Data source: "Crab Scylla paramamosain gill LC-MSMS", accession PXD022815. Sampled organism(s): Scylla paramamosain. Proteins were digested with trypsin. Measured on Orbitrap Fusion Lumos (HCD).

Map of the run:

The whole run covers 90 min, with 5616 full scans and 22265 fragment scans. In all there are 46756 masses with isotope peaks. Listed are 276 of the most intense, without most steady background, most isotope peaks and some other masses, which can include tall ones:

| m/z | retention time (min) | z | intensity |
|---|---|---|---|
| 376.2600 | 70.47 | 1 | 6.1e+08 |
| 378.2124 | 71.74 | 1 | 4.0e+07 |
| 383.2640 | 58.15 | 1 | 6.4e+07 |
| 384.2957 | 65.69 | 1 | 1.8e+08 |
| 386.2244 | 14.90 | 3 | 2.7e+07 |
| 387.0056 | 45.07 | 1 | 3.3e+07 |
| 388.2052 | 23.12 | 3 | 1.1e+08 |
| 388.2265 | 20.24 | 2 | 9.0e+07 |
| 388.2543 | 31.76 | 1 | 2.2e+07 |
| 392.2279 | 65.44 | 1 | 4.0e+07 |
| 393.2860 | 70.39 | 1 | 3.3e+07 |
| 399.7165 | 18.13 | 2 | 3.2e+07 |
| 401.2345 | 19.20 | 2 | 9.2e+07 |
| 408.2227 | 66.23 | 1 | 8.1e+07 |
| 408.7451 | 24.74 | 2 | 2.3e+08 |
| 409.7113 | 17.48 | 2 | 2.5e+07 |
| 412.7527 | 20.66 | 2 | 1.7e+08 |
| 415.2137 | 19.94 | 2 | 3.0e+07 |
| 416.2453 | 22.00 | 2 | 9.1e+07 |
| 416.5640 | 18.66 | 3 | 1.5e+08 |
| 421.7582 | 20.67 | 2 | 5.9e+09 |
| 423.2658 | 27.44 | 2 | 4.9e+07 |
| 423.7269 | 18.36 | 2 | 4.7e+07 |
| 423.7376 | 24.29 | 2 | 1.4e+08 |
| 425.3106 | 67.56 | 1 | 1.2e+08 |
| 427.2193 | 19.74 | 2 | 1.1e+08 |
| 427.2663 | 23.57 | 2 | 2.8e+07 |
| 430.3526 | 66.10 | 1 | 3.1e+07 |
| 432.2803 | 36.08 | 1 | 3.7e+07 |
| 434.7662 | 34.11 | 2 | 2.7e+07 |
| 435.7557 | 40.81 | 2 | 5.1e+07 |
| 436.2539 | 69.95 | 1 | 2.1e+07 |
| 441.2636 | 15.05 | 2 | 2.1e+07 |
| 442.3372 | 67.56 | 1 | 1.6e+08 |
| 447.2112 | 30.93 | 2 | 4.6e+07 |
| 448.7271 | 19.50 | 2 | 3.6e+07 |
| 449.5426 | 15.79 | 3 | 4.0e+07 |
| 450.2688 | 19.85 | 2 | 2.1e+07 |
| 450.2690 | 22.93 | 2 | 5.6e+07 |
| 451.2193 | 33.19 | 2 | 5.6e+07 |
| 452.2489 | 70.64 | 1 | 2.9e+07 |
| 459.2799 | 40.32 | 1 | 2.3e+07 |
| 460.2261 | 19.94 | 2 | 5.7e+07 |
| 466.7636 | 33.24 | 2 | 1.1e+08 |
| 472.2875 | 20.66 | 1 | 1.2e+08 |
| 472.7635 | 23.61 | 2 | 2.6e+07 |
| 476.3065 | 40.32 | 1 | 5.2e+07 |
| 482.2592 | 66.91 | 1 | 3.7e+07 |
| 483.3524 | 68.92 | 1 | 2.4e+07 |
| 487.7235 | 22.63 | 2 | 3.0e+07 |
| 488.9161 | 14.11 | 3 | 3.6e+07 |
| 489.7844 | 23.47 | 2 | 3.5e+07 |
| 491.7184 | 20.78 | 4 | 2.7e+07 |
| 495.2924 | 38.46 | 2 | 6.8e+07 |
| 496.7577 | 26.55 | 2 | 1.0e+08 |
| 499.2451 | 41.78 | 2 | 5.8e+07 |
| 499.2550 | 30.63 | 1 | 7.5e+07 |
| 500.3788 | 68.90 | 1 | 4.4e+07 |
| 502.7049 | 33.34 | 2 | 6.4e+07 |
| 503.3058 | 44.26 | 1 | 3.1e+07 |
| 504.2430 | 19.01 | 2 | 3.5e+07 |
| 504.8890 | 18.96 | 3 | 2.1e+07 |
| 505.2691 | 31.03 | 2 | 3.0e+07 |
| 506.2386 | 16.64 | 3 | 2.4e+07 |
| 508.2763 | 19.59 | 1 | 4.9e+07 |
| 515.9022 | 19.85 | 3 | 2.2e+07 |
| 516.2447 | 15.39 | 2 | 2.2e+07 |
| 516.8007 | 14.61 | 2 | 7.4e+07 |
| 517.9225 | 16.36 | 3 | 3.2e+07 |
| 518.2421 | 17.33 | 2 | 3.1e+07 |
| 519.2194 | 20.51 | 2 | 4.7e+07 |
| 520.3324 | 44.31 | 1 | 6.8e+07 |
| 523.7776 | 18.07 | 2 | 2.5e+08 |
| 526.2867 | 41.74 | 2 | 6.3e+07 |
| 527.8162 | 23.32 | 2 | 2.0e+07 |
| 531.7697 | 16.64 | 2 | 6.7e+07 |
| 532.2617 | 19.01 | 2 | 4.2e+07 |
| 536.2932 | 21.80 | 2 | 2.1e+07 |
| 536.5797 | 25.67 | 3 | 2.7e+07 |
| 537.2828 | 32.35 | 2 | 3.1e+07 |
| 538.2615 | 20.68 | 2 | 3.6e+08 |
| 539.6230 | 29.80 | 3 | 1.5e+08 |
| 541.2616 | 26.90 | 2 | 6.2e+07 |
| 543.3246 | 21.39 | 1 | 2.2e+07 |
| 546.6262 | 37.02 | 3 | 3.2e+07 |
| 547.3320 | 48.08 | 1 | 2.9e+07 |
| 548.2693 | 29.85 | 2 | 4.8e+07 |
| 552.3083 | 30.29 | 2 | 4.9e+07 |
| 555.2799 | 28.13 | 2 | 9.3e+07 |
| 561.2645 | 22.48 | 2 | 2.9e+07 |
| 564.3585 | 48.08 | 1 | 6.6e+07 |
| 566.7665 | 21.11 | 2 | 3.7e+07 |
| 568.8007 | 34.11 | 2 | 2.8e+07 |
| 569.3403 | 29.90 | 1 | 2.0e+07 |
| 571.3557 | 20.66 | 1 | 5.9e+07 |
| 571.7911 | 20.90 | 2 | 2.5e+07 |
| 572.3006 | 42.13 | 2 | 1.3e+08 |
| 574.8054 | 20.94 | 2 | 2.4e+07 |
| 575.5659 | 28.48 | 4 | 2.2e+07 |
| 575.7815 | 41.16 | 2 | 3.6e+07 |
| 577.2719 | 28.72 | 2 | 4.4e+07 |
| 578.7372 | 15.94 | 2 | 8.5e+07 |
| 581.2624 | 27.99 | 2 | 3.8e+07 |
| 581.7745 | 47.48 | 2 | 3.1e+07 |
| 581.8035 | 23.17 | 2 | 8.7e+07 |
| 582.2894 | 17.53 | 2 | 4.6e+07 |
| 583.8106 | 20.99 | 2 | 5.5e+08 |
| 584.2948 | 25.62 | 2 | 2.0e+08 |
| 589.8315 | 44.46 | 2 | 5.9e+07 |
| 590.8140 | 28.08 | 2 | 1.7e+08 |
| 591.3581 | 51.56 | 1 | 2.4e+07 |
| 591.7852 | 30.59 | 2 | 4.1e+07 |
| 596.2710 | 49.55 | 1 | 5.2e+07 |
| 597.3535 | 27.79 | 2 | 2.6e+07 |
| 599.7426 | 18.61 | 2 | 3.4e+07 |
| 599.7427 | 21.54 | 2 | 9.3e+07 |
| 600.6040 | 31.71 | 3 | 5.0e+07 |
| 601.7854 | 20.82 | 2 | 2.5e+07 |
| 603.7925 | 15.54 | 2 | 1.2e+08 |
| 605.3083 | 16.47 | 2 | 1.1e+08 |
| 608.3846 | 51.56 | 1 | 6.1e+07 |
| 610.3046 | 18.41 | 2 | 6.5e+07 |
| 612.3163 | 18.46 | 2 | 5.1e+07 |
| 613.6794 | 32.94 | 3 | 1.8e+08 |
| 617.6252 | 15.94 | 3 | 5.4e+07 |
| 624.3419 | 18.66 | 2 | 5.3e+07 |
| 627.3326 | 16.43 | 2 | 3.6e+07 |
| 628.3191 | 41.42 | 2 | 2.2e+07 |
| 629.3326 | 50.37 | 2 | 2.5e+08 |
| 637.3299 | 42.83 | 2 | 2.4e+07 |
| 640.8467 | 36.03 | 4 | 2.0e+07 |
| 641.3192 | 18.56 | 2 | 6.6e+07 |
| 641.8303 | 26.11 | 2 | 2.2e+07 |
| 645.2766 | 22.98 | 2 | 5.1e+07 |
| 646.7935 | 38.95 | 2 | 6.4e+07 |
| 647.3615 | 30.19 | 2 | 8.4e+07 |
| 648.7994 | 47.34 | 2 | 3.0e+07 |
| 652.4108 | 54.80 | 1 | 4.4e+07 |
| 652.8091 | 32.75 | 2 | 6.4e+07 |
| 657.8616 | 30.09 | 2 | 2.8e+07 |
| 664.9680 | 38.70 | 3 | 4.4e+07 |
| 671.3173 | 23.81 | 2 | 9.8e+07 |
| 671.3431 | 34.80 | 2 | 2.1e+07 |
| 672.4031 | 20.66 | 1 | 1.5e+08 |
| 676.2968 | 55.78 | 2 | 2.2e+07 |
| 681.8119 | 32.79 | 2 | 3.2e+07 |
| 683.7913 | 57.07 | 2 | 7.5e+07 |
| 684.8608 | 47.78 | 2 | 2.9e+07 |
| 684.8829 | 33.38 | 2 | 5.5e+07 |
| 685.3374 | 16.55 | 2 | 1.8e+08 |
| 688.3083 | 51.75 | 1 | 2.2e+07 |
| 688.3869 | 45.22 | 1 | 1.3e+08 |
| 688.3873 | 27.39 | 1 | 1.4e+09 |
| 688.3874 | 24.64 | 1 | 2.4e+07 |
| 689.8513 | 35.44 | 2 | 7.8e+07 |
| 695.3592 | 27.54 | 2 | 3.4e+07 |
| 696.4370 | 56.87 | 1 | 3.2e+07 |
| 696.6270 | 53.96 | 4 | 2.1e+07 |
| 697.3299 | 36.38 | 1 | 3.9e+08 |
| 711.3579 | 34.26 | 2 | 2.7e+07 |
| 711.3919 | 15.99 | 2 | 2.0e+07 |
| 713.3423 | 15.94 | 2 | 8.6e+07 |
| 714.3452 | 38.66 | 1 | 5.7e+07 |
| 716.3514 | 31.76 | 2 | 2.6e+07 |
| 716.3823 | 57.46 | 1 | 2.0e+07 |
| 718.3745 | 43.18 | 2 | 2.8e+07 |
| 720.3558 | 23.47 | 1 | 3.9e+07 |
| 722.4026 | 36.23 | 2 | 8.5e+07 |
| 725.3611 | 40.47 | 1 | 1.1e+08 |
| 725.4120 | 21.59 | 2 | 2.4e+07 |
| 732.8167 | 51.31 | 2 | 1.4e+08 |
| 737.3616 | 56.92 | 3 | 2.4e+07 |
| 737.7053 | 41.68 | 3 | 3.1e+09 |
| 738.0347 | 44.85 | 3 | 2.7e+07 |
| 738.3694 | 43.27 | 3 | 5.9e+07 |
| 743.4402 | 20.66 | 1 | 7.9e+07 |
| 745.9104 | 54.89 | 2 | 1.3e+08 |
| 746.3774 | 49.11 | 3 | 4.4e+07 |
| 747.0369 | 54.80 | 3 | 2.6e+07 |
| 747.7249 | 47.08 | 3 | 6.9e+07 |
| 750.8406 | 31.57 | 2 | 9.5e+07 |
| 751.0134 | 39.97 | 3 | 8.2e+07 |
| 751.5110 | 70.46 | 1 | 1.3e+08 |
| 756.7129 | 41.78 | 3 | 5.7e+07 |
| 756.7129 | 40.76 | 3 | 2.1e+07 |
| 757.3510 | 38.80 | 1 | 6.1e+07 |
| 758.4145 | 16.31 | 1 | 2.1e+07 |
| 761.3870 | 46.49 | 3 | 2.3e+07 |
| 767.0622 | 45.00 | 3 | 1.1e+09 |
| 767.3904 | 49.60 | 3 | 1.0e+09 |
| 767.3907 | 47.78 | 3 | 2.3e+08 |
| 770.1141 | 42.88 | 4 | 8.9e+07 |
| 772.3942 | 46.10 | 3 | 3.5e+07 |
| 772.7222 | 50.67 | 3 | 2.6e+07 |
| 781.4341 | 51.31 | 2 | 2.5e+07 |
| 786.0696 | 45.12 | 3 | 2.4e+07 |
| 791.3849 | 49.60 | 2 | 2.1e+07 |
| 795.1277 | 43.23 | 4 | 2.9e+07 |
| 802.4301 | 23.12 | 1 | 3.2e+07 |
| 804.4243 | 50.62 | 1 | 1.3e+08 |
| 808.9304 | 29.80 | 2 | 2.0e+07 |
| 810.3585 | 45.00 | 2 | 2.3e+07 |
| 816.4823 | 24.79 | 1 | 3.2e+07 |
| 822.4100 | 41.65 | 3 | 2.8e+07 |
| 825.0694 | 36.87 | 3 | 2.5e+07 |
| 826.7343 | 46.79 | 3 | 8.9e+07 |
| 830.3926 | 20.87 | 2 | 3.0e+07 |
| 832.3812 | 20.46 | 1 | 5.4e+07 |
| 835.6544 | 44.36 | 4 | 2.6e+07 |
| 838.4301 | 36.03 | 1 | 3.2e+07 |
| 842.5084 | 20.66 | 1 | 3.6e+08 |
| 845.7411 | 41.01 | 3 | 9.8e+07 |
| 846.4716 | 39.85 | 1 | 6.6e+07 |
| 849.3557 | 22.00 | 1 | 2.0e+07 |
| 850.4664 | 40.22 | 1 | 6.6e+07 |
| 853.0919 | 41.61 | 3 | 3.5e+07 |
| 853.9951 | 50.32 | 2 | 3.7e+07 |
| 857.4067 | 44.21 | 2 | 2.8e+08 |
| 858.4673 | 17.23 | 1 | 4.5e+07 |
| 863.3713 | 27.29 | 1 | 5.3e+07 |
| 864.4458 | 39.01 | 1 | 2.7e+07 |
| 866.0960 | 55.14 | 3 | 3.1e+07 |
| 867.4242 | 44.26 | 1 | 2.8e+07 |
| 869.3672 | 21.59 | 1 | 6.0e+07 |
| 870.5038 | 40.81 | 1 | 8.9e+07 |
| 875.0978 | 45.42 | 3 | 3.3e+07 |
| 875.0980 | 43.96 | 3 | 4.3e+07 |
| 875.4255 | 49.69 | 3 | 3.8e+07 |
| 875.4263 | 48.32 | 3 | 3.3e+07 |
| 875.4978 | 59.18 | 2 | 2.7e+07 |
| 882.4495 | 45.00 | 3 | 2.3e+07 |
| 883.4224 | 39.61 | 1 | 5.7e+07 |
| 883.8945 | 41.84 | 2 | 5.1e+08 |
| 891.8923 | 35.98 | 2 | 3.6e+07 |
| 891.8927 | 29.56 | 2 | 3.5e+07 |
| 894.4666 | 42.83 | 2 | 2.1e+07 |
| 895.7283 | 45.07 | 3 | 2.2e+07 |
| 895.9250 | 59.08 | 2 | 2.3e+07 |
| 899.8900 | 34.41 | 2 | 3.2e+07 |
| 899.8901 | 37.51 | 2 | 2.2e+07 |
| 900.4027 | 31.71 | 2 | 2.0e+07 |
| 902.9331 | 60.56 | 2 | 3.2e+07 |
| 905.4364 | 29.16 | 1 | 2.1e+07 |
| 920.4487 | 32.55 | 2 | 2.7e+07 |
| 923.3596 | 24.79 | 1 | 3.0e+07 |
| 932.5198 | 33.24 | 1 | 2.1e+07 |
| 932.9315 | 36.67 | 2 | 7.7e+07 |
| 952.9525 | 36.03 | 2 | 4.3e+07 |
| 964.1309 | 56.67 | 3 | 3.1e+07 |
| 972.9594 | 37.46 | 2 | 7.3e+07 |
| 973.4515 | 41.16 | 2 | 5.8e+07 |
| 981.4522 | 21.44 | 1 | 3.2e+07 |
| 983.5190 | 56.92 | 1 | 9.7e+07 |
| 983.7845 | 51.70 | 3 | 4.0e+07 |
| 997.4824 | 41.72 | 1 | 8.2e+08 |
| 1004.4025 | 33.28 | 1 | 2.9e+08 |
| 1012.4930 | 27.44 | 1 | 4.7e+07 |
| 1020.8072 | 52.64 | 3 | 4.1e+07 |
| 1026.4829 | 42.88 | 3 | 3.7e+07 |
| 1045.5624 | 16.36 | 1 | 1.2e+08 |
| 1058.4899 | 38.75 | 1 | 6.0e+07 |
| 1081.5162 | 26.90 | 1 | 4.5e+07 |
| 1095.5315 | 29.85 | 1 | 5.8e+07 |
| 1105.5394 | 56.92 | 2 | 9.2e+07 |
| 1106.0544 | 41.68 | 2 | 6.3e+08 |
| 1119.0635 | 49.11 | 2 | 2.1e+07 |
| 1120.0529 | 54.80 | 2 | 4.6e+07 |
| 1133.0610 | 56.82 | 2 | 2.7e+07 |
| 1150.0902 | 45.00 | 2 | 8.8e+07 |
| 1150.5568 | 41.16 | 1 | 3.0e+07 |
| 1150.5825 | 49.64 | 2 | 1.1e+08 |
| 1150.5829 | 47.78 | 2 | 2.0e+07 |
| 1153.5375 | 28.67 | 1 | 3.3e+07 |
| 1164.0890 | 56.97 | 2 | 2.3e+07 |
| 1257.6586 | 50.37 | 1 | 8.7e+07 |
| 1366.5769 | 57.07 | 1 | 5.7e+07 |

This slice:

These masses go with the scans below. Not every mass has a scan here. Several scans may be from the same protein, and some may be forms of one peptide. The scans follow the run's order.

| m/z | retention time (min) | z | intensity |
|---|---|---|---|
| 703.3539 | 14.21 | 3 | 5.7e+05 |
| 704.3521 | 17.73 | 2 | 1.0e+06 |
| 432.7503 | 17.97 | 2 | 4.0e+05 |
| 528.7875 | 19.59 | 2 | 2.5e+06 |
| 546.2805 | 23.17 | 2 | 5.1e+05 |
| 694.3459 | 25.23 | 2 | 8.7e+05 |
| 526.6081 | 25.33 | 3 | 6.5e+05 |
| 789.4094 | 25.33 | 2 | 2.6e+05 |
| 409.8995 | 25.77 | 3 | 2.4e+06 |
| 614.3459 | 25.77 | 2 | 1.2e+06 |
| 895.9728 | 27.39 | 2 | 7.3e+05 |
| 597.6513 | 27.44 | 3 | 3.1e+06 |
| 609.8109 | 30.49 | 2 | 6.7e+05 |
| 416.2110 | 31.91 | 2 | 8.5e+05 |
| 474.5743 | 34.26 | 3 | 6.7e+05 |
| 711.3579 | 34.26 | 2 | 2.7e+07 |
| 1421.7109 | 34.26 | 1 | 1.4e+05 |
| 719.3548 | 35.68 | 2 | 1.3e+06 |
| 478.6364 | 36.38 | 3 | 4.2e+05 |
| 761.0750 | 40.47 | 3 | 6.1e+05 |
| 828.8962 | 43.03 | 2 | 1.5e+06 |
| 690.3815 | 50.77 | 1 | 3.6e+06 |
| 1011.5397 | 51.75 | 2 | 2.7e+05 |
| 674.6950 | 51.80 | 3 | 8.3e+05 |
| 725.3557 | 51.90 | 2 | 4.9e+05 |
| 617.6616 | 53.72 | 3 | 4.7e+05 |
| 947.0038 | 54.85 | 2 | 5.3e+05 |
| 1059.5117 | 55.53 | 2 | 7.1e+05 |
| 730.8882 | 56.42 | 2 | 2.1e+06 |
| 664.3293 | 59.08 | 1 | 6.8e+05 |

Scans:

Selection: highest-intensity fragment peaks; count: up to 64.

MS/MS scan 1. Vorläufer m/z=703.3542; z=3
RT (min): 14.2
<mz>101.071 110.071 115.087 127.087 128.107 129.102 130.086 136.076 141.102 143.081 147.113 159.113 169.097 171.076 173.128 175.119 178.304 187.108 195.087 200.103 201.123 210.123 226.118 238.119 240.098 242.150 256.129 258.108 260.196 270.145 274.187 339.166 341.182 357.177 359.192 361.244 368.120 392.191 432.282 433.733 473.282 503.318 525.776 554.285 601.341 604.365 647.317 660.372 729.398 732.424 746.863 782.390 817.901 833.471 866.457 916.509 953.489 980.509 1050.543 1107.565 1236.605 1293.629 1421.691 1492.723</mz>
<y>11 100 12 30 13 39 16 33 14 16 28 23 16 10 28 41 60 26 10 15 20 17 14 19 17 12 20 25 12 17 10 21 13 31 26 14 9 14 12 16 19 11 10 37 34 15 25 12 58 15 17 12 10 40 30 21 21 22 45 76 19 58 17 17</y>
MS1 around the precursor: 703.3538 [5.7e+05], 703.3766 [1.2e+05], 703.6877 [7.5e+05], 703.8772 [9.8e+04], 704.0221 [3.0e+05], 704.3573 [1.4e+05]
Identified fragments: immonium Q (101.071); immonium H (110.071); int AA-28 (115.087); int AA (143.081); a2 (159.113); b2-18 (169.097); int TV-28 (173.128); y1 (175.119); b2 (187.108); int AQ (200.103); int TV (201.123); int VAA (242.150); b3-18 (256.129); y2 (274.187); b4-18 (357.177); int STVA (359.192); y7^2+ (433.733); y4 (473.282); y9^2+ (525.776); y10^2+ (554.285); y5 (601.341); y12^2+ (647.317); y6 (729.398); y14^2+ (746.863); y15^2+ (782.390); y16^2+ (817.901); y7 (866.457); y8 (953.489); y9 (1050.543); y10 (1107.565); y11 (1236.605); y12 (1293.629); y13 (1421.691); y14 (1492.723)
Interpretation: VSSTVAAAQGEGPSHQQAQVR, very high, 99%

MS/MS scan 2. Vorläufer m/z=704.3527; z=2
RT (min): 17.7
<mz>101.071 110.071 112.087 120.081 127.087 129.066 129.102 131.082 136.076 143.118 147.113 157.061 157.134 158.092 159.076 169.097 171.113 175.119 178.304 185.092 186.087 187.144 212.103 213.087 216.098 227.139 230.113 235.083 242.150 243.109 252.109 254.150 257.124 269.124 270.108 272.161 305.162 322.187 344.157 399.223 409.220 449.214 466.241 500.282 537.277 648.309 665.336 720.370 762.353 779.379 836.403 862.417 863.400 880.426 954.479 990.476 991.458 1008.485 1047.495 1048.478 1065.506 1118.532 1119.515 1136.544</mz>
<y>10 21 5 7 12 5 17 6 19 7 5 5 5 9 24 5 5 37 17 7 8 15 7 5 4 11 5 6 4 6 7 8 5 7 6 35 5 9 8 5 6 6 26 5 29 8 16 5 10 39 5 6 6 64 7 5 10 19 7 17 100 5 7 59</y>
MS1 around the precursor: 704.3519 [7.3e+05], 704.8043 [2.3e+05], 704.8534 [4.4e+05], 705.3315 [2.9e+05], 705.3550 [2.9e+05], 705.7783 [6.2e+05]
Identified fragments: immonium Q (101.071); immonium R-17 (112.087); immonium F (120.081); int AG (129.066); a2 (131.082); int GL-28 (143.118); y1-17 (158.092); b2 (159.076); int GL (171.113); y1 (175.119); int GQ (186.087); int QT-18 (212.103); int TN (216.098); int QT (230.113); int GLA (242.150); int NQ (243.109); b3-18 (254.150); int AGQ (257.124); b3 (272.161); y2-17 (305.162); y2 (322.187); int QTN (344.157); y3 (409.220); y4-17 (449.214); y4 (466.241); y5 (537.277); y6-17 (648.309); y6 (665.336); y7-17 (762.353); y7 (779.379); y8-18 (862.417); y8-17 (863.400); y8 (880.426); y9-18 (990.476); y9-17 (991.458); y9 (1008.485); y10-18 (1047.495); y10-17 (1048.478); y10 (1065.506); y11-18 (1118.532); y11-17 (1119.515); y11 (1136.544)
Interpretation: TGLAGQTNQAGSFR, very high, 99%

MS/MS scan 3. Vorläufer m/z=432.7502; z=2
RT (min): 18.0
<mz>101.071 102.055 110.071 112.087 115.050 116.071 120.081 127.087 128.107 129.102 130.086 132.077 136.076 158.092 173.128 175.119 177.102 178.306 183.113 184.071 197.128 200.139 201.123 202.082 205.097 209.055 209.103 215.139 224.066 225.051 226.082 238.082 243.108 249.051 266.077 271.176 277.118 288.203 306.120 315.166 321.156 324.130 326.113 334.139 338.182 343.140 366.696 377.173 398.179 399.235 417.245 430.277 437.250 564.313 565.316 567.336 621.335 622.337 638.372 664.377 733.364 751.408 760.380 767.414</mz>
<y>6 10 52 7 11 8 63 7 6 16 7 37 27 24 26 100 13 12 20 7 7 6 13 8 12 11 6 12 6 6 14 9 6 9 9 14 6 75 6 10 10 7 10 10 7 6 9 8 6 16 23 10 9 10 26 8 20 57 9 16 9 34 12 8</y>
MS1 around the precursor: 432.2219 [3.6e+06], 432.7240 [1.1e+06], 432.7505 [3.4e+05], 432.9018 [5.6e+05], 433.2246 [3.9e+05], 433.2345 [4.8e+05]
Identified fragments: immonium R-17 (112.087); immonium Y (136.076); y1-17 (158.092); a2 (173.128); y1 (175.119); b2-18 (183.113); b2 (201.123); b3 (315.166); y2-17 (321.156); y2 (338.182); y3 (437.250); y5 (664.377); y6 (751.408)
Interpretation: ISNIVYR, high, 95%
Probable co-eluting peptide: VTSLEEAHALAR (3+), giving y4 (430.277); y5 (567.336); y6 (638.372); y7 (767.414)

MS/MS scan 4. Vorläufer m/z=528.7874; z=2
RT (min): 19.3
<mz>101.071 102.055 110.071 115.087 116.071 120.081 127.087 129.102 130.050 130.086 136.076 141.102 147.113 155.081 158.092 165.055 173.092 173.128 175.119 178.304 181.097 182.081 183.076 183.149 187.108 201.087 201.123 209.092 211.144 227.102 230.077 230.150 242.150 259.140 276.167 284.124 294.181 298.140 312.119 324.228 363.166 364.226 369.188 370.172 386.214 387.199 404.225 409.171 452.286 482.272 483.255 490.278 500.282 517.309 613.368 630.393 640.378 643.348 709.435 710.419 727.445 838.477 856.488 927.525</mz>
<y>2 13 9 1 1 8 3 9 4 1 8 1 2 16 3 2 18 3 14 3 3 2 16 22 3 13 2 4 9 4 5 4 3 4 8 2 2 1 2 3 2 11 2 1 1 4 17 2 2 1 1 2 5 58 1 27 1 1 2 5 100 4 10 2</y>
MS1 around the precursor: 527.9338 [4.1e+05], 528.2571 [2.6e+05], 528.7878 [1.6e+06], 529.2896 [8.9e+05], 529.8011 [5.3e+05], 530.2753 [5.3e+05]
Identified fragments: immonium Q (101.071); a1 (102.055); y1-17 (158.092); a2 (173.092); y1 (175.119); b2-18 (183.076); int PI-28 (183.149); b2 (201.087); int EP-18 (209.092); int PI (211.144); int EP (227.102); int LQ (242.150); y2-17 (259.140); y2 (276.167); int AEP (298.140); b3-18 (312.119); int PIL (324.228); y6^2+ (364.226); y3-18 (386.214); y3-17 (387.199); y3 (404.225); b4-18 (409.171); int PILQ (452.286); y4-17 (500.282); y4 (517.309); y5-17 (613.368); y5 (630.393); y6-18 (709.435); y6-17 (710.419); y6 (727.445); y7-18 (838.477); y7 (856.488); y8 (927.525)
Interpretation: EAEPILQTR, very high, 99%

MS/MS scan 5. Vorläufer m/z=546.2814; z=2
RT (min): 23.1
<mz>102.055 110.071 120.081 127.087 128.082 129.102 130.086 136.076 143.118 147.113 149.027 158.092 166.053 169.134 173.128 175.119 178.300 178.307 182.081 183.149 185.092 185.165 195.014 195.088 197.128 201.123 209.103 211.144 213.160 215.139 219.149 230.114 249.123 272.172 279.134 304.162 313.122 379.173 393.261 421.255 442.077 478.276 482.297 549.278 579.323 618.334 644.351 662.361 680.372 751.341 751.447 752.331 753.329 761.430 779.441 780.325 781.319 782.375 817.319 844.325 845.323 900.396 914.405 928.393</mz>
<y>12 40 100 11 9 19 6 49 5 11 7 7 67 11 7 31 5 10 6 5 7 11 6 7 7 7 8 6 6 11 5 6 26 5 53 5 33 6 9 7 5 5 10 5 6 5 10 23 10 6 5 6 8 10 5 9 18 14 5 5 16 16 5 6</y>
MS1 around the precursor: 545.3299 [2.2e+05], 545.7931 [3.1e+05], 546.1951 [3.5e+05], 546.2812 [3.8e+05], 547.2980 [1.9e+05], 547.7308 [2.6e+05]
Identified fragments: y1-64 (102.055); immonium H (110.071); immonium F (120.081); y1 (166.053); a2 (185.165); b2 (213.160); y2-64 (249.123); y2 (313.122); a4 (393.261); b4 (421.255); b5 (478.276); b6 (579.323); b7-18 (662.361); b7 (680.372); a8 (751.447); b8-18 (761.430); b8 (779.441)
Interpretation: LVAHGTTVFM[Oxidation], very high, 99%

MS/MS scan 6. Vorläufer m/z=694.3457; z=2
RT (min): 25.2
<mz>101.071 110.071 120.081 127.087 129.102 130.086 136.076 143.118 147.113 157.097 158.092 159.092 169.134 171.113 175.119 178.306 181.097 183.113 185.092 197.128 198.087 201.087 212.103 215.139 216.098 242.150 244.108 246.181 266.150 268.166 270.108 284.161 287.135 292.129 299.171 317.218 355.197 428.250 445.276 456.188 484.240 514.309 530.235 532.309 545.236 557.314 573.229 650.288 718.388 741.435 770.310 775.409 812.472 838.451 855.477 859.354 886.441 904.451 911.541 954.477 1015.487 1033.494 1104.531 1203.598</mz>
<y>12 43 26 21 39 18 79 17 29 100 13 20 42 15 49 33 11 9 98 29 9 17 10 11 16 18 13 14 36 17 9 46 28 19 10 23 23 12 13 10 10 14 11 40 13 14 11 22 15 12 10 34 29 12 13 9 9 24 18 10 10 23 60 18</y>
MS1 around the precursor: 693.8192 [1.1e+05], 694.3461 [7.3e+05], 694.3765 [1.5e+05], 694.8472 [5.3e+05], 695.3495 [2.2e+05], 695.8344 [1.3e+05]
Identified fragments: immonium Q (101.071); y1-18 (129.102); y1-17 (130.086); int VA-28 (143.118); y1 (147.113); a2 (157.097); immonium W (159.092); int PV-28 (169.134); int VA (171.113); b2 (185.092); int PV (197.128); int SQ-18 (198.087); int AE (201.087); int SQ (216.098); int GW (244.108); y2 (246.181); b3-18 (266.150); int PVA (268.166); b3 (284.161); int SQA (287.135); int QAV (299.171); y3 (317.218); b4 (355.197); y4-17 (428.250); y4 (445.276); b5 (484.240); y5 (532.309); y6 (718.388); y7 (775.409); y8-18 (886.441); y8 (904.451); y9-18 (1015.487); y9 (1033.494); y10 (1104.531); y11 (1203.598)
Interpretation: SPVAEEGWSQAVK, very high, 99%

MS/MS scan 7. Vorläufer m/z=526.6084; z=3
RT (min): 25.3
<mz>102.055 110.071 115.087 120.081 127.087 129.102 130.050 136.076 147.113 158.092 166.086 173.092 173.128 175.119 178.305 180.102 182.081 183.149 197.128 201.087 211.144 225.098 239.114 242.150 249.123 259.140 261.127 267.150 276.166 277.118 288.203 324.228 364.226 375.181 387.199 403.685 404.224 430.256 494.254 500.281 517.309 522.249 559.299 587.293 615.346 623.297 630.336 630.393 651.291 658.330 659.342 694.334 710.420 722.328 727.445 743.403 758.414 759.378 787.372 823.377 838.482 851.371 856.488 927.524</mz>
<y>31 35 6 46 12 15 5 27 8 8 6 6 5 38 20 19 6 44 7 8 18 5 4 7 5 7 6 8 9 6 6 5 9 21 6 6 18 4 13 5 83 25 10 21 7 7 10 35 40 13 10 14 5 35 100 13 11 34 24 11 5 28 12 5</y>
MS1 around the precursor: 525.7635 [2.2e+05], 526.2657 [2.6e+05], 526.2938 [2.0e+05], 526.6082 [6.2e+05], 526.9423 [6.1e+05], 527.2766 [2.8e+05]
Against scan 4, this peptide measures about 521.24 Da heavier. The peaks in common include scan 4's y2, y3, y4, y5, y6, y6^2+, y7 and y8. Moved by the same mass: scan 4's b2 to 722.328 (b6 here).
Identified fragments: immonium E (102.055); immonium F (120.081); y1-17 (158.092); int EA-28 (173.092); y1 (175.119); int PI-28 (183.149); int EA (201.087); int PI (211.144); int LQ (242.150); int FE-28 (249.123); y2-17 (259.140); y2 (276.166); int FE (277.118); int PIL (324.228); y6^2+ (364.226); b3 (375.181); y3-17 (387.199); y3 (404.224); a4 (494.254); y4-17 (500.281); y4 (517.309); b4 (522.249); b5-64 (587.293); a5 (623.297); y5 (630.393); b5 (651.291); b6-64 (658.330); a6 (694.334); y6-17 (710.420); b6 (722.328); y6 (727.445); b7-64 (787.372); a7 (823.377); y7-18 (838.482); b7 (851.371); y7 (856.488); y8 (927.524)
Interpretation: RAM[Oxidation]FEAEPILQTR, very high, 99%

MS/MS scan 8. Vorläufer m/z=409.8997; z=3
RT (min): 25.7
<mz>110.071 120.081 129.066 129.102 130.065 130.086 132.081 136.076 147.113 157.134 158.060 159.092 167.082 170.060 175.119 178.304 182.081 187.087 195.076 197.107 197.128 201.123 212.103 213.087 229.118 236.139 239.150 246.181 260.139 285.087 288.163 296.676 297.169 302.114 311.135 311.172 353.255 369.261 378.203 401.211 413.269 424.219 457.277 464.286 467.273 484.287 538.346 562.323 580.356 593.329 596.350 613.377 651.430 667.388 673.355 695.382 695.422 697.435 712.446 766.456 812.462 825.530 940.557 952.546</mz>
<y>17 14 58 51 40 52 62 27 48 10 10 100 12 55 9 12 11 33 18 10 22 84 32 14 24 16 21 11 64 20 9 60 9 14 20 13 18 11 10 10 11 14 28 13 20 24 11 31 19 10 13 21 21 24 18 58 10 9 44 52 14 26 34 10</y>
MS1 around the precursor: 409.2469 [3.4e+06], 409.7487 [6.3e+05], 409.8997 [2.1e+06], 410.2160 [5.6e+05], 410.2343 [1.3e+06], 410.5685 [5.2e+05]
Identified fragments: y1-18 (129.102); y1-17 (130.086); y1 (147.113); immonium W (159.092); y2 (246.181); a2 (260.139); int PNV (311.172); int LVR (369.261); y7^2+ (413.269); y4 (457.277); int VRPN (467.273); int DLVR (484.287); y5-17 (596.350); y5 (613.377); y6-17 (695.422); y6 (712.446); y7 (825.530); y8 (940.557)
Interpretation: TWDLVRPNVK, very high, 98%

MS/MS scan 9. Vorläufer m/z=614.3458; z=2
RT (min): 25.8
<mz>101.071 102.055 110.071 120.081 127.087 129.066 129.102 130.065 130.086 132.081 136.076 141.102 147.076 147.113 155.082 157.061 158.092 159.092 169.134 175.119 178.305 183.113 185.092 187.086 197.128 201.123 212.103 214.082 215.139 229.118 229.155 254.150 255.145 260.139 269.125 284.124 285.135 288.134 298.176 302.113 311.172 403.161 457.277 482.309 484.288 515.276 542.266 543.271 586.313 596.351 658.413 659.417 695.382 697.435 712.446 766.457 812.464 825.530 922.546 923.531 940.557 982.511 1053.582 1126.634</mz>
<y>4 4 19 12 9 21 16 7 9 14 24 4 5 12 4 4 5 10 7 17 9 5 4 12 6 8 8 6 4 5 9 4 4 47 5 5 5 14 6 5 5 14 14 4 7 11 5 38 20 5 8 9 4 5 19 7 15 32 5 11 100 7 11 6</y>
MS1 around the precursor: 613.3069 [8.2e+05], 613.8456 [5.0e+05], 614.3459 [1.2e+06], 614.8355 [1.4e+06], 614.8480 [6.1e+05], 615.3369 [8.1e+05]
Same neutral mass as scan 8, in a different charge state and at about the same time. Recurring here: scan 8's y1, y4, y6, y7 and y8.
Identified fragments: y1-18 (129.102); y1-17 (130.086); y1 (147.113); immonium W (159.092); int DL-28 (201.123); int PN (212.103); int DL (229.118); y2-17 (229.155); a2 (260.139); b2 (288.134); int WD (302.113); int PNV (311.172); b3 (403.161); y4 (457.277); int DLVR (484.288); y5-17 (596.351); y6 (712.446); y7 (825.530); y8-18 (922.546); y8-17 (923.531); y8 (940.557); b8 (982.511); y9 (1126.634)
Interpretation: TWDLVRPNVK, very high, 99%

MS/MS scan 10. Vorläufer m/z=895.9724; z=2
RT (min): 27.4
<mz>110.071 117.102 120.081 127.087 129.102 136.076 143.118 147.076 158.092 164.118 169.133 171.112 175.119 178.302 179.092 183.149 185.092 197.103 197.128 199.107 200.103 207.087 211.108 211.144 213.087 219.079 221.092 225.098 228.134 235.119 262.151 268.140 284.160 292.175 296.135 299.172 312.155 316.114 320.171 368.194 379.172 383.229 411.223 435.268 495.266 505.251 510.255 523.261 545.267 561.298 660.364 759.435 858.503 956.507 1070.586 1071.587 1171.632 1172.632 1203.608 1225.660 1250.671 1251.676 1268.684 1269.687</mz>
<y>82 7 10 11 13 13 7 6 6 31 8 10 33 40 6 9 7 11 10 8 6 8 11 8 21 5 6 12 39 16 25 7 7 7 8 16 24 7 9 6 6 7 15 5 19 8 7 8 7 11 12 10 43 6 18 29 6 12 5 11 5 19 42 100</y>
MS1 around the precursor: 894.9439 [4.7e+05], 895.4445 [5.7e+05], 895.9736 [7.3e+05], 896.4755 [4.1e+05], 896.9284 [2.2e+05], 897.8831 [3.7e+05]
Identified fragments: immonium H (110.071); int GL-28 (143.118); y1-17 (158.092); int GL (171.112); y1 (175.119); int PD-28 (185.092); int SH-28 (197.103); int PT (199.107); int QA (200.103); int SH-18 (207.087); b2-17 (211.108); int PD (213.087); int SH (225.098); b2 (228.134); int HP (235.119); y2 (262.151); int ASH (296.135); b3 (299.172); int PDV (312.155); b4-18 (368.194); int PDVV (411.223); a5 (495.266); b5-18 (505.251); int PTPDV (510.255); b5 (523.261); y5 (561.298); y6 (660.364); y7 (759.435); y8 (858.503); y9-17 (956.507); y10 (1070.586); y11 (1171.632); y12-18 (1250.671); y12 (1268.684)
Interpretation: VQASHPTPDVVVGLESR, very high, 99%

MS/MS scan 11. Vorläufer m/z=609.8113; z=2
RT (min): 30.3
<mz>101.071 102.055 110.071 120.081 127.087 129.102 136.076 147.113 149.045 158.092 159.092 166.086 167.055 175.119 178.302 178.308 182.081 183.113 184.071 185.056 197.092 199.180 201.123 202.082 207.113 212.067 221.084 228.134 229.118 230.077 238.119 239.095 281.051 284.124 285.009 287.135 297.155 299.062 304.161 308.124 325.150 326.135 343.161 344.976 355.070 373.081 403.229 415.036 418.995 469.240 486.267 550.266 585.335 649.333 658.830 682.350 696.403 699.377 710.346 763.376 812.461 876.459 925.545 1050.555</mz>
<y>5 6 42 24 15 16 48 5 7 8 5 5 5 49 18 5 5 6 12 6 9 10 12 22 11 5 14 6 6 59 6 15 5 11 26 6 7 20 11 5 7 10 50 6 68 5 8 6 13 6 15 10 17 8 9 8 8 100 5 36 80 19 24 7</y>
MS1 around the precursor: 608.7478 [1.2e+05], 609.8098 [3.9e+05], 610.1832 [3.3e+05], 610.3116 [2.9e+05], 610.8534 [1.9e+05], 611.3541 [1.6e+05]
Identified fragments: immonium E (102.055); y1-17 (158.092); y1 (175.119); a2 (202.082); b2-18 (212.067); b2 (230.077); y2-17 (287.135); y2 (304.161); b3-18 (325.150); b3-17 (326.135); b3 (343.161); y3 (403.229); y8-18^2+ (486.267); y4 (550.266); y5-64 (585.335); y5 (649.333); y6-64 (699.377); y6 (763.376); y7-64 (812.461); y7 (876.459); y8-64 (925.545)
Interpretation: NDLINVM[Oxidation]VER, very high, 99%

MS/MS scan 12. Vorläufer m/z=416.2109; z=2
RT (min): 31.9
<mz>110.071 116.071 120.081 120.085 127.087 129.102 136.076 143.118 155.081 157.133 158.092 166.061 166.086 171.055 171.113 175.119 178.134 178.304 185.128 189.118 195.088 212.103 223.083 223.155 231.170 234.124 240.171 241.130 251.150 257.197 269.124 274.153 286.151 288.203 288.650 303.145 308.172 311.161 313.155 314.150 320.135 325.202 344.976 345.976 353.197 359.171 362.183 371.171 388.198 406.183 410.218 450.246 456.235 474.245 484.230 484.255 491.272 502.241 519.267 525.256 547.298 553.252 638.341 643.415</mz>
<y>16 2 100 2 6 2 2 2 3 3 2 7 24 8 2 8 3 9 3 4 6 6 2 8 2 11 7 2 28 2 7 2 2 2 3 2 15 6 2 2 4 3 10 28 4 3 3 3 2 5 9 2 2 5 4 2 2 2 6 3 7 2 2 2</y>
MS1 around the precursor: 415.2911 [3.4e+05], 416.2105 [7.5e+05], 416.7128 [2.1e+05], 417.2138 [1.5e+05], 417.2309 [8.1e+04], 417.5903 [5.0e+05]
Identified fragments: immonium H (110.071); immonium F (120.081); int GP-28 (127.087); int GP (155.081); y1 (166.086); int HG (195.088); int PN (212.103); a2 (223.155); b2 (251.150); int GPN (269.124); b3 (308.172); y2 (313.155); int PNF (359.171); int HGPN (406.183); a5 (491.272); b5-17 (502.241); b5 (519.267)
Interpretation: LHGPNFF, moderate, 80%; or anything else, very low, 20%

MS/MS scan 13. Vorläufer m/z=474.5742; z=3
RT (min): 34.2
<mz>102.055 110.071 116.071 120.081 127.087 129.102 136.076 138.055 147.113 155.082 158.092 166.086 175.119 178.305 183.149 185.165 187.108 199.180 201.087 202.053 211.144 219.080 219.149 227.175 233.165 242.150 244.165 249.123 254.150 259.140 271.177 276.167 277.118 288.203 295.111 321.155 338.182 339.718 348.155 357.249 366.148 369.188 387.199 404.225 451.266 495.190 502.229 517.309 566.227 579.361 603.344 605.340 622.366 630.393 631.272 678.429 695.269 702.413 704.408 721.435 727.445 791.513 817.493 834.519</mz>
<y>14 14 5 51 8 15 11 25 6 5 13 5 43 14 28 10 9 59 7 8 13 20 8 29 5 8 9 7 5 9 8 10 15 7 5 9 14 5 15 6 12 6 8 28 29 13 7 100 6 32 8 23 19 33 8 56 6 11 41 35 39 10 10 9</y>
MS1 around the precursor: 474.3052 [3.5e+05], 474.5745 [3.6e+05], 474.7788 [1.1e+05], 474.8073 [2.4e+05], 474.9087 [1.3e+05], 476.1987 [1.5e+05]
Against scan 7, this peptide measures about 156.10 Da lighter. The peaks in common include scan 7's y1, y2, y3, y4, y5 and y6. Moved by the same mass: that scan's b3 to 219.080 (b2 here), b4 to 366.148 (b3 here), b5 to 495.190 (b4 here), b6 to 566.227 (b5 here), b7 to 695.269 (b6 here).
Identified fragments: immonium E (102.055); immonium F (120.081); b2-64 (155.082); y1-17 (158.092); y1 (175.119); b2 (219.080); y2-17 (259.140); y2 (276.167); int FEA (348.155); b3 (366.148); y3-17 (387.199); y3 (404.225); b4 (495.190); b5-64 (502.229); y4 (517.309); b5 (566.227); y5 (630.393); b6-64 (631.272); b6 (695.269); y6 (727.445)
Interpretation: AM[Oxidation]FEAEPILQTR, very high, 99%

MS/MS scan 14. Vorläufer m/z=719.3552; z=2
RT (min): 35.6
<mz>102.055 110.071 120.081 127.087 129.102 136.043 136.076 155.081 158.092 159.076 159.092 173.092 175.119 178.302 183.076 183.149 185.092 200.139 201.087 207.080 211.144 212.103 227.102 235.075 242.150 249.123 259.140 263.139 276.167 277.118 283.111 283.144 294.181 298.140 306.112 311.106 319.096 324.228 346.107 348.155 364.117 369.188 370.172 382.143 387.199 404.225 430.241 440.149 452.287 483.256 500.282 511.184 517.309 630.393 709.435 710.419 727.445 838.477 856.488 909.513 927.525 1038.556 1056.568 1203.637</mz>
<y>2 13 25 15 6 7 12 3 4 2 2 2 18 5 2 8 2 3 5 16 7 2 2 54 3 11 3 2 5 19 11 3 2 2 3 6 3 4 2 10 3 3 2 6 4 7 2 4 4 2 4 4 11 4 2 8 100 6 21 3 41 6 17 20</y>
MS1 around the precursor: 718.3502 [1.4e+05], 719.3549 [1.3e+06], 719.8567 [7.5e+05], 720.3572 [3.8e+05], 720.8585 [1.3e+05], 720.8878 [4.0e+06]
Compared with scan 13, this peptide measures about 16.00 Da heavier. The peaks in common include that scan's y1, y2, y3, y4, y5 and y6. Shifted by that mass: scan 13's b2 to 235.075, b3 to 382.143, b4 to 511.184.
Identified fragments: immonium E (102.055); immonium F (120.081); y1-17 (158.092); int EA-28 (173.092); y1 (175.119); int EA-18 (183.076); int PI-28 (183.149); int EA (201.087); a2 (207.080); int PI (211.144); int EP (227.102); b2 (235.075); int LQ (242.150); int FE-28 (249.123); y2-17 (259.140); y2 (276.167); int FE (277.118); int M[Dioxidation]F-28 (283.111); int AEP (298.140); int M[Dioxidation]F (311.106); int PIL (324.228); int FEA (348.155); b3 (382.143); y3-17 (387.199); y3 (404.225); int M[Dioxidation]FE (440.149); int PILQ (452.287); y4-17 (500.282); b4 (511.184); y4 (517.309); y5 (630.393); y6-18 (709.435); y6-17 (710.419); y6 (727.445); y7-18 (838.477); y7 (856.488); y8-18 (909.513); y8 (927.525); y9-18 (1038.556); y9 (1056.568); y10 (1203.637)
Interpretation: AM[Dioxidation]FEAEPILQTR, high, 85%; or anything else, very low, 15%

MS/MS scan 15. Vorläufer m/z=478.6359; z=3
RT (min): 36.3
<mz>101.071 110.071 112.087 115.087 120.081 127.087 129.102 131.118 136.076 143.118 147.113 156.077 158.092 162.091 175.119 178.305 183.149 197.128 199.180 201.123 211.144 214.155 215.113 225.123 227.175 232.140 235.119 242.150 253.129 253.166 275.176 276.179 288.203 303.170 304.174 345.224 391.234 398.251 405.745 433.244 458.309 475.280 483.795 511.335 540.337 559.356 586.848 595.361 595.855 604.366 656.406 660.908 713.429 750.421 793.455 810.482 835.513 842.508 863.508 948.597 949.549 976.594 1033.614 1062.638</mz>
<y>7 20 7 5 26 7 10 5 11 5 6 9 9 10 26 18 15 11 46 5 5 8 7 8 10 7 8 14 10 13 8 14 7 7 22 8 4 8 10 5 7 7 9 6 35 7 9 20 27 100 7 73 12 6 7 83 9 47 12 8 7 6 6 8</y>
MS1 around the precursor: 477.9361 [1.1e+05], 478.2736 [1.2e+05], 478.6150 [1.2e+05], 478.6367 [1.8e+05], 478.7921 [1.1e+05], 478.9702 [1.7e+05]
Identified fragments: immonium Q (101.071); immonium R-17 (112.087); y1-17 (158.092); y1 (175.119); a2 (199.180); int LQ-28 (214.155); y2-17 (215.113); b2 (227.175); y2 (232.140); int LQ (242.150); y3 (345.224); int QLR (398.251); y8^2+ (405.745); y4 (458.309); y9-17^2+ (475.280); y9^2+ (483.795); int LQLR (511.335); y10^2+ (540.337); y5 (559.356); y11-18^2+ (595.361); y11-17^2+ (595.855); y11^2+ (604.366); y6 (656.406); y12^2+ (660.908); y7 (713.429); y8-17 (793.455); y8 (810.482); a9 (948.597); y9-17 (949.549); b9 (976.594); y10-17 (1062.638)
Interpretation: ILQLRPGPTLLGR, very high, 99%

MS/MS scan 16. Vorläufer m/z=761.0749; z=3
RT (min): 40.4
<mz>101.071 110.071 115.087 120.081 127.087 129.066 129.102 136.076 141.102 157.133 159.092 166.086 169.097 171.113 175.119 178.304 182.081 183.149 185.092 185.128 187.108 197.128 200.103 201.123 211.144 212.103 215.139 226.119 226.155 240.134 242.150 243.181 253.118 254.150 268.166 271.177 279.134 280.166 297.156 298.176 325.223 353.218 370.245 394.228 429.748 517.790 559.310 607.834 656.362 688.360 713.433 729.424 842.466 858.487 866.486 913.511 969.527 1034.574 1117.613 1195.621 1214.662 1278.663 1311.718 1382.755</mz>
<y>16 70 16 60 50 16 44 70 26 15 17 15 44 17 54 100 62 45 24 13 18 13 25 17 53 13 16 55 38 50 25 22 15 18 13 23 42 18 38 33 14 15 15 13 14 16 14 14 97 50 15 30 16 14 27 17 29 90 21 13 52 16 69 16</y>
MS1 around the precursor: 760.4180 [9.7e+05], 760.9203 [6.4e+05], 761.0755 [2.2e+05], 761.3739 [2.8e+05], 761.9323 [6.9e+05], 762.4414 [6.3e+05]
Identified fragments: immonium Q (101.071); immonium H (110.071); y1 (175.119); b2 (200.103); y2-17 (271.177); int SPL-18 (280.166); int PQA (297.156); int SPL (298.176); y9^2+ (517.790); y12-64^2+ (656.362); y12^2+ (688.360); y6 (729.424); y7 (866.486); y9 (1034.574); y10-64 (1117.613); y11-64 (1214.662); y11 (1278.663); y12-64 (1311.718); y13-64 (1382.755)
Interpretation: AQSPLLPQAPPM[Oxidation]PAHALEQIR, high, 90%

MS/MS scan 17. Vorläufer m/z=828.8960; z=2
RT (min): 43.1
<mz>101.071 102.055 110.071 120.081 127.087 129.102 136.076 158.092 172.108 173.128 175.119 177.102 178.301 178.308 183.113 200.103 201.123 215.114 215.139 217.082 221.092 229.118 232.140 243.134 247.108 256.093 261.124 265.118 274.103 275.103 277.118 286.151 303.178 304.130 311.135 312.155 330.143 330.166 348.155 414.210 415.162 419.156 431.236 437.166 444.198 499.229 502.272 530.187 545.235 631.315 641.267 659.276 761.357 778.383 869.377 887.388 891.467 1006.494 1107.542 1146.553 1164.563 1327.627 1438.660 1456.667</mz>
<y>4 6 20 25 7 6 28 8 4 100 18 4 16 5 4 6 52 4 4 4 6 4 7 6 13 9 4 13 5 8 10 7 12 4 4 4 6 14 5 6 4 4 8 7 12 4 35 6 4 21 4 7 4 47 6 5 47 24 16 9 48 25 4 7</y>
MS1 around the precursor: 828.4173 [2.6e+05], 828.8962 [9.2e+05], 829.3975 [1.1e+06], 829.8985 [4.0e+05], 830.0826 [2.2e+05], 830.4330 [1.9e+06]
Identified fragments: immonium Q (101.071); immonium E (102.055); immonium F (120.081); immonium Y (136.076); y1-17 (158.092); int AQ-28 (172.108); a2 (173.128); y1 (175.119); b2-18 (183.113); int AQ (200.103); b2 (201.123); y2-17 (215.114); int LE-28 (215.139); int TD (217.082); int YG (221.092); int DI (229.118); y2 (232.140); int LE (243.134); int GTD-18 (256.093); int GTD (274.103); int FE (277.118); y3-17 (286.151); y3 (303.178); b3-18 (312.155); int FEA-18 (330.143); b3 (330.166); int FEA (348.155); y4-17 (414.210); y4 (431.236); int YGTD (437.166); y5 (502.272); y6 (631.315); y7-17 (761.357); y7 (778.383); y8 (891.467); y9 (1006.494); y10 (1107.542); y11-18 (1146.553); y11 (1164.563); y12 (1327.627); y13-18 (1438.660); y13 (1456.667)
Interpretation: SLEYGTDIFEAQAGR, very high, 99%

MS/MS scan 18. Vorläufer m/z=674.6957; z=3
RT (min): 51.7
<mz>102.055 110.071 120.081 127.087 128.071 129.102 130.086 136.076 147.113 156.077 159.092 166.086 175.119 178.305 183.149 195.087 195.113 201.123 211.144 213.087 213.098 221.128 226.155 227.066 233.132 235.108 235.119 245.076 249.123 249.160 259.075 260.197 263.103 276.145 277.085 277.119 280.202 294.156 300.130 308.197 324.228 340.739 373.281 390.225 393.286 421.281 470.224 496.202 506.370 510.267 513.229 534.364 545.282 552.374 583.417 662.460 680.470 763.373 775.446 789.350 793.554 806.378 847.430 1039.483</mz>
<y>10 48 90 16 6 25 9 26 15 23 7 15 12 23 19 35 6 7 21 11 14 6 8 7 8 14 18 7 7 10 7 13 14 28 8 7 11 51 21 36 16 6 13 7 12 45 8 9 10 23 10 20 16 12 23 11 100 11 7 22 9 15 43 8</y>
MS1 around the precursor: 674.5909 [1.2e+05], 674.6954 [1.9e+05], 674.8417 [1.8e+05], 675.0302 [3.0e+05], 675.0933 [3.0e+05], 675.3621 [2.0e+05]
Identified fragments: immonium E (102.055); immonium H (110.071); immonium F (120.081); y1-18 (129.102); y1-17 (130.086); y1 (147.113); int LP-28 (183.149); b2 (195.087); int PP (195.113); int LP (211.144); int ED-18 (227.066); int DF-28 (235.108); int ED (245.076); int FE-28 (249.123); int EM[Oxidation]-18 (259.075); y2 (260.197); int DF (263.103); b3-18 (276.145); int EM[Oxidation] (277.085); int FE (277.119); b3 (294.156); int LPP (308.197); int PIL (324.228); y6^2+ (340.739); y3 (373.281); int LPPI (421.281); int PK[Carbamyl]ED (513.229); int PPILL (534.364); b5-17 (545.282); y5 (583.417); y6 (680.470); b7-17 (789.350); y7 (793.554); b7 (806.378)
Interpretation: HGVPK[Carbamyl]EDFEM[Oxidation]LPPILLK, high, 90%

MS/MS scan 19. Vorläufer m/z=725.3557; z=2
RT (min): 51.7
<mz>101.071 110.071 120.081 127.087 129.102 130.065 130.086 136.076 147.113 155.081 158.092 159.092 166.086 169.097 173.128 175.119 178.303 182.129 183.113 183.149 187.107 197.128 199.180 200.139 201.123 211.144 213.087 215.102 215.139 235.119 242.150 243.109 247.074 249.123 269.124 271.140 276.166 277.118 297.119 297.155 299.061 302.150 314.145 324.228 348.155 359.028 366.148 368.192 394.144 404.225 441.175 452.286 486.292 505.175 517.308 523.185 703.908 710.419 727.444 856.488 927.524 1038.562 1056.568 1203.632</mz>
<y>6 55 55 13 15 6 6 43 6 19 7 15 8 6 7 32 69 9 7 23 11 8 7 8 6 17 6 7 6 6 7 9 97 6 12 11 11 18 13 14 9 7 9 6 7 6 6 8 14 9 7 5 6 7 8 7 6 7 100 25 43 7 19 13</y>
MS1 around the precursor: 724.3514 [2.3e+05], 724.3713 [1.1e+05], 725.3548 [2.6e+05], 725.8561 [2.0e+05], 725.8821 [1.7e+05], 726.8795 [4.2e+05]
Relative to scan 13, this peptide measures about 28.00 Da heavier. The peaks in common include scan 13's y1, y2, y3, y4 and y6. Shifted by that mass: scan 13's b2 to 247.074, b3 to 394.144, b4 to 523.185.
Identified fragments: immonium Q (101.071); immonium F (120.081); y1-17 (158.092); y1 (175.119); int PI-28 (183.149); int PI (211.144); int LQ (242.150); b2 (247.074); int FE-28 (249.123); y2 (276.166); int FE (277.118); int PIL (324.228); int FEA (348.155); a3 (366.148); b3 (394.144); y3 (404.225); int PILQ (452.286); b4-18 (505.175); y4 (517.308); b4 (523.185); y6-17 (710.419); y6 (727.444); y7 (856.488); y8 (927.524); y9-18 (1038.562); y9 (1056.568); y10 (1203.632)
Interpretation: [Formyl]-AM[Oxidation]FEAEPILQTR, high, 85%; or anything else, very low, 15%

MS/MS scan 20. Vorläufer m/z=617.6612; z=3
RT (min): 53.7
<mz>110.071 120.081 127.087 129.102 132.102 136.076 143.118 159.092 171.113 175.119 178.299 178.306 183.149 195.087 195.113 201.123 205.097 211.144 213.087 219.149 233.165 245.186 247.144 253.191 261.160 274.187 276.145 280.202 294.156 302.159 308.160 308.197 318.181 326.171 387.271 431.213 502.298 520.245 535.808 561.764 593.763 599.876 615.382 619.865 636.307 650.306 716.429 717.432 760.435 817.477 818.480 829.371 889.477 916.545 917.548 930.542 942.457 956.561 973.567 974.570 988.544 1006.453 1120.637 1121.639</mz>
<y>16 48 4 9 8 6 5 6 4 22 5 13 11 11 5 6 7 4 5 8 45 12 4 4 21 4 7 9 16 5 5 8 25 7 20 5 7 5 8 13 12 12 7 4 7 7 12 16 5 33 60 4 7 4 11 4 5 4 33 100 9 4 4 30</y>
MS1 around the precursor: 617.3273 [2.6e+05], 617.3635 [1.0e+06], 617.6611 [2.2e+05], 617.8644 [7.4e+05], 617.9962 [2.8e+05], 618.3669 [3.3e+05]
Identified fragments: immonium H (110.071); immonium F (120.081); y1 (132.102); b2 (195.087); y2 (245.186); b3-18 (276.145); b3 (294.156); b9^2+ (520.245); b10^2+ (593.763); b11^2+ (650.306)
Interpretation: HGVPKEDFEM[Oxidation]LPPILL, moderate, 75%; or anything else, very low, 25%

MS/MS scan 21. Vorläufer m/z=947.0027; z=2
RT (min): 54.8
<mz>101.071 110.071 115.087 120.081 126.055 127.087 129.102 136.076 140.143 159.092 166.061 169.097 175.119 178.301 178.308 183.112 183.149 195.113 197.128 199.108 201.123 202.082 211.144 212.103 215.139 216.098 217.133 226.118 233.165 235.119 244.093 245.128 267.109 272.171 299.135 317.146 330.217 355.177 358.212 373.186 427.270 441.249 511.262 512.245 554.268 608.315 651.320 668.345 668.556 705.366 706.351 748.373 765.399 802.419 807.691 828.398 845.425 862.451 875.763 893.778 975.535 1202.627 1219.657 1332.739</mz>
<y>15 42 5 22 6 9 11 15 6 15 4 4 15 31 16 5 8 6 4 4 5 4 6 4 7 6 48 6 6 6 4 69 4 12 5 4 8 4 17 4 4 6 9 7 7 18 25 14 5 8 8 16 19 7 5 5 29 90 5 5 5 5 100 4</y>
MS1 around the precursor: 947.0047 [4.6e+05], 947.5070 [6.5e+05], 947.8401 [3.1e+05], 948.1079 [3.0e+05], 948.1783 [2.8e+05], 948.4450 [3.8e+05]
Identified fragments: immonium Q (101.071); immonium F (120.081); y1 (175.119); int IP-28 (183.149); int PP (195.113); int IP (211.144); int SQ (216.098); int PF-28 (217.133); int QP (226.118); int PF (245.128); b3-18 (299.135); b3 (317.146); int PFI (358.212); int QPF (373.186); y5-17 (554.268); y6-17 (651.320); y6 (668.345); y7-17 (748.373); y7 (765.399); y8-17 (845.425); y8 (862.451); y9 (975.535); y11-17 (1202.627); y11 (1219.657); y12 (1332.739)
Interpretation: TSQPFIPFIPPPPQGNR, very high, 99%

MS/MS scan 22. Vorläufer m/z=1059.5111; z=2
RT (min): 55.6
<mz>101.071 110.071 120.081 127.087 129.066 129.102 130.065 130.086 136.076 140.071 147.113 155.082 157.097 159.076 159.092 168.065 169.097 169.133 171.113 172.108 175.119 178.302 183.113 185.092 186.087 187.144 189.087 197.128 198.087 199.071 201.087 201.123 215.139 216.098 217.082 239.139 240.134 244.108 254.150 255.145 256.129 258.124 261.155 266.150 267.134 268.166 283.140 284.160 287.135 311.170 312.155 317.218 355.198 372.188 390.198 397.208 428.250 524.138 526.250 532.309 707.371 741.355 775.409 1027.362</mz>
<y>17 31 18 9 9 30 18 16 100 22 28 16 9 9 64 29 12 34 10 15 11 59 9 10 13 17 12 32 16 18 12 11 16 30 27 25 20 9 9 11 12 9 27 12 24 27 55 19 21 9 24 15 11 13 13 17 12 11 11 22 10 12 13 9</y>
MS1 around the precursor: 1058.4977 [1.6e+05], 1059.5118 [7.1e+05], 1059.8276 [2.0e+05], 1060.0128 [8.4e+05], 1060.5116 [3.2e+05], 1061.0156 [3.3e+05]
Compared with scan 6, this peptide measures about 730.33 Da heavier. Shared peaks include scan 6's y1, y3, y5 and y7.
Identified fragments: immonium Q (101.071); y1-18 (129.102); y1-17 (130.086); y1 (147.113); immonium W (159.092); a2 (189.087); b2-18 (199.071); b2 (217.082); b3-18 (312.155); y3 (317.218); y4-17 (428.250); y5 (532.309); y7 (775.409)
Interpretation: DTLGSAWSPVAEEGWSQAVK, high, 85%; or anything else, very low, 15%

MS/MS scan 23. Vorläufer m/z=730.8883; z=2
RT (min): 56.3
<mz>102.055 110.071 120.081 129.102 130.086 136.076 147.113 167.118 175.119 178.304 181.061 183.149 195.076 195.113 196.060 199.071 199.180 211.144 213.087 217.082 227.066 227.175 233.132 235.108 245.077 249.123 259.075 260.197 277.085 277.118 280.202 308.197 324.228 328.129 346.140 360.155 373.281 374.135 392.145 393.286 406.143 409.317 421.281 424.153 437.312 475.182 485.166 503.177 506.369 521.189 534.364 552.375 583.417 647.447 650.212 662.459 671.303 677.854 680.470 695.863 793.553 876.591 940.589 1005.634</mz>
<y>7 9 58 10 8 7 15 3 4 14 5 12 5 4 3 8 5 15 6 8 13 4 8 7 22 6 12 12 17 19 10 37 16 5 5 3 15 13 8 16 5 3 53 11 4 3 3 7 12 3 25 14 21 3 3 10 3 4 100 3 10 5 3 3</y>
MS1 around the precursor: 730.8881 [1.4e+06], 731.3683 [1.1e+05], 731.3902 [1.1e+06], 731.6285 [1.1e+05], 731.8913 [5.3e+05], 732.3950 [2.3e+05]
Compared with scan 18, this peptide measures about 561.30 Da lighter. Recurring here: scan 18's y1, y2, y3, y5, y6 and y7. Moved by the same mass: scan 18's b7 to 245.077 (b2 here).
Identified fragments: a1 (102.055); immonium F (120.081); y1-18 (129.102); y1-17 (130.086); y1 (147.113); int PP-28 (167.118); int LP-28 (183.149); int PP (195.113); int IL-28 (199.180); int LP (211.144); a2 (217.082); b2-18 (227.066); int IL (227.175); b2 (245.077); int FE-28 (249.123); int EM[Oxidation]-18 (259.075); y2 (260.197); int EM[Oxidation] (277.085); int FE (277.118); int LPP (308.197); int PIL (324.228); y3 (373.281); b3-18 (374.135); b3 (392.145); int FEM[Oxidation]-18 (406.143); int LPPI (421.281); int FEM[Oxidation] (424.153); int PILL (437.312); b4-18 (503.177); b4 (521.189); int PPILL (534.364); y5 (583.417); b5-18 (650.212); y6 (680.470); y7 (793.553); y8-64 (876.591); y8 (940.589); y9-64 (1005.634)
Interpretation: EDFEM[Oxidation]LPPILLK, very high, 99%

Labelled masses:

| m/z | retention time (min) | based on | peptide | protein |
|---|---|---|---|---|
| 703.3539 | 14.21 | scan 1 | VSSTVAAAQGEGPSHQQAQVR | Glycogen debranching enzyme (A0AAW0SGA8) |
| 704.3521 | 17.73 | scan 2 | TGLAGQTNQAGSFR | Uncharacterized protein (A0AAW0SSE8) |
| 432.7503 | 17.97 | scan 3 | ISNIVYR | Laminin subunit beta-1 (A0AAW0UY27) |
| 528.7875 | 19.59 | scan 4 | EAEPILQTR | Globin domain-containing protein (A0AAW0U537) |
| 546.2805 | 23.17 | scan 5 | LVAHGTTVFM[Oxidation] | Globin domain-containing protein (A0AAW0U537) |
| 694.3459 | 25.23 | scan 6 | SPVAEEGWSQAVK | Globin domain-containing protein (A0AAW0U537) |
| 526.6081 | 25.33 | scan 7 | RAM[Oxidation]FEAEPILQTR | Globin domain-containing protein (A0AAW0U537) |
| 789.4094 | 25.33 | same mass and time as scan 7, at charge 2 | RAM[Oxidation]FEAEPILQTR | Globin domain-containing protein (A0AAW0U537) |
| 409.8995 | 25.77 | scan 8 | TWDLVRPNVK | Globin domain-containing protein (A0AAW0U537) |
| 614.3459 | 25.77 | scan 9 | TWDLVRPNVK | Globin domain-containing protein (A0AAW0U537) |
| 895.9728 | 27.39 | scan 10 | VQASHPTPDVVVGLESR | Adenine phosphoribosyltransferase (A0AAW0U1Y5) |
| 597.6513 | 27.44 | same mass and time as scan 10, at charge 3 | VQASHPTPDVVVGLESR | Adenine phosphoribosyltransferase (A0AAW0U1Y5) |
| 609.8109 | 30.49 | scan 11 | NDLINVM[Oxidation]VER | Adenine phosphoribosyltransferase (A0AAW0U1Y5) |
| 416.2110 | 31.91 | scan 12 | LHGPNFF (uncertain) | Globin domain-containing protein (A0AAW0U537), if the peptide is right |
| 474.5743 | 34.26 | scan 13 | AM[Oxidation]FEAEPILQTR | Globin domain-containing protein (A0AAW0U537) |
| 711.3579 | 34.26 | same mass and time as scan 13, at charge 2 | AM[Oxidation]FEAEPILQTR | Globin domain-containing protein (A0AAW0U537) |
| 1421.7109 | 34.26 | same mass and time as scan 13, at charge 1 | AM[Oxidation]FEAEPILQTR | Globin domain-containing protein (A0AAW0U537) |
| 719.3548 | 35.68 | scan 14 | AM[Dioxidation]FEAEPILQTR | Globin domain-containing protein (A0AAW0U537) |
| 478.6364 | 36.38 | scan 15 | ILQLRPGPTLLGR | Glycogen debranching enzyme (A0AAW0SGA8) |
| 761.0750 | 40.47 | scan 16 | AQSPLLPQAPPM[Oxidation]PAHALEQIR | Uncharacterized protein (A0AAW0SSE8) |
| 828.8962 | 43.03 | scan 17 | SLEYGTDIFEAQAGR | Adenine phosphoribosyltransferase (A0AAW0U1Y5) |
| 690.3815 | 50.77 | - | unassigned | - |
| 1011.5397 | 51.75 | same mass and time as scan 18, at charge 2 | HGVPK[Carbamyl]EDFEM[Oxidation]LPPILLK | Globin domain-containing protein (A0AAW0U537) |
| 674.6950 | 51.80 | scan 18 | HGVPK[Carbamyl]EDFEM[Oxidation]LPPILLK | Globin domain-containing protein (A0AAW0U537) |
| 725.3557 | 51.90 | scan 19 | [Formyl]-AM[Oxidation]FEAEPILQTR | Globin domain-containing protein (A0AAW0U537) |
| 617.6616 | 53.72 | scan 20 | HGVPKEDFEM[Oxidation]LPPILL (uncertain) | Globin domain-containing protein (A0AAW0U537), if the peptide is right |
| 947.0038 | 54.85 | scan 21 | TSQPFIPFIPPPPQGNR | Uncharacterized protein (A0AAW0SSE8) |
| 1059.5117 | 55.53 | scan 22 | DTLGSAWSPVAEEGWSQAVK | Globin domain-containing protein (A0AAW0U537) |
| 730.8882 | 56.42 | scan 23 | EDFEM[Oxidation]LPPILLK | Globin domain-containing protein (A0AAW0U537) |
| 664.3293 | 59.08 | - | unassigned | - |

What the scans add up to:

- Scans 1 and 15: 2 peptides of Glycogen debranching enzyme (O3P69_011987, A0AAW0SGA8). These scans cover residues 460-480 and 502-514 of its 1964 residues.
- Scans 2, 16 and 21: 3 peptides of Uncharacterized protein (O3P69_013936, A0AAW0SSE8). These scans cover residues 25-41, 76-89 and 111-131 of its 153 residues.
- Scans 4, 5, 6, 7, 8, 9, 13, 14, 18, 19, 22 and 23: 9 peptides of Globin domain-containing protein (O3P69_006682, A0AAW0U537). These scans cover residues 53-62, 70-82, 101-110, 139-155 and 159-178 of its 190 residues. Scans 12 and 20 may belong here too.
- Scans 10, 11 and 17: 3 peptides of Adenine phosphoribosyltransferase (O3P69_006811, A0AAW0U1Y5). These scans cover residues 66-92 and 127-141 of its 203 residues.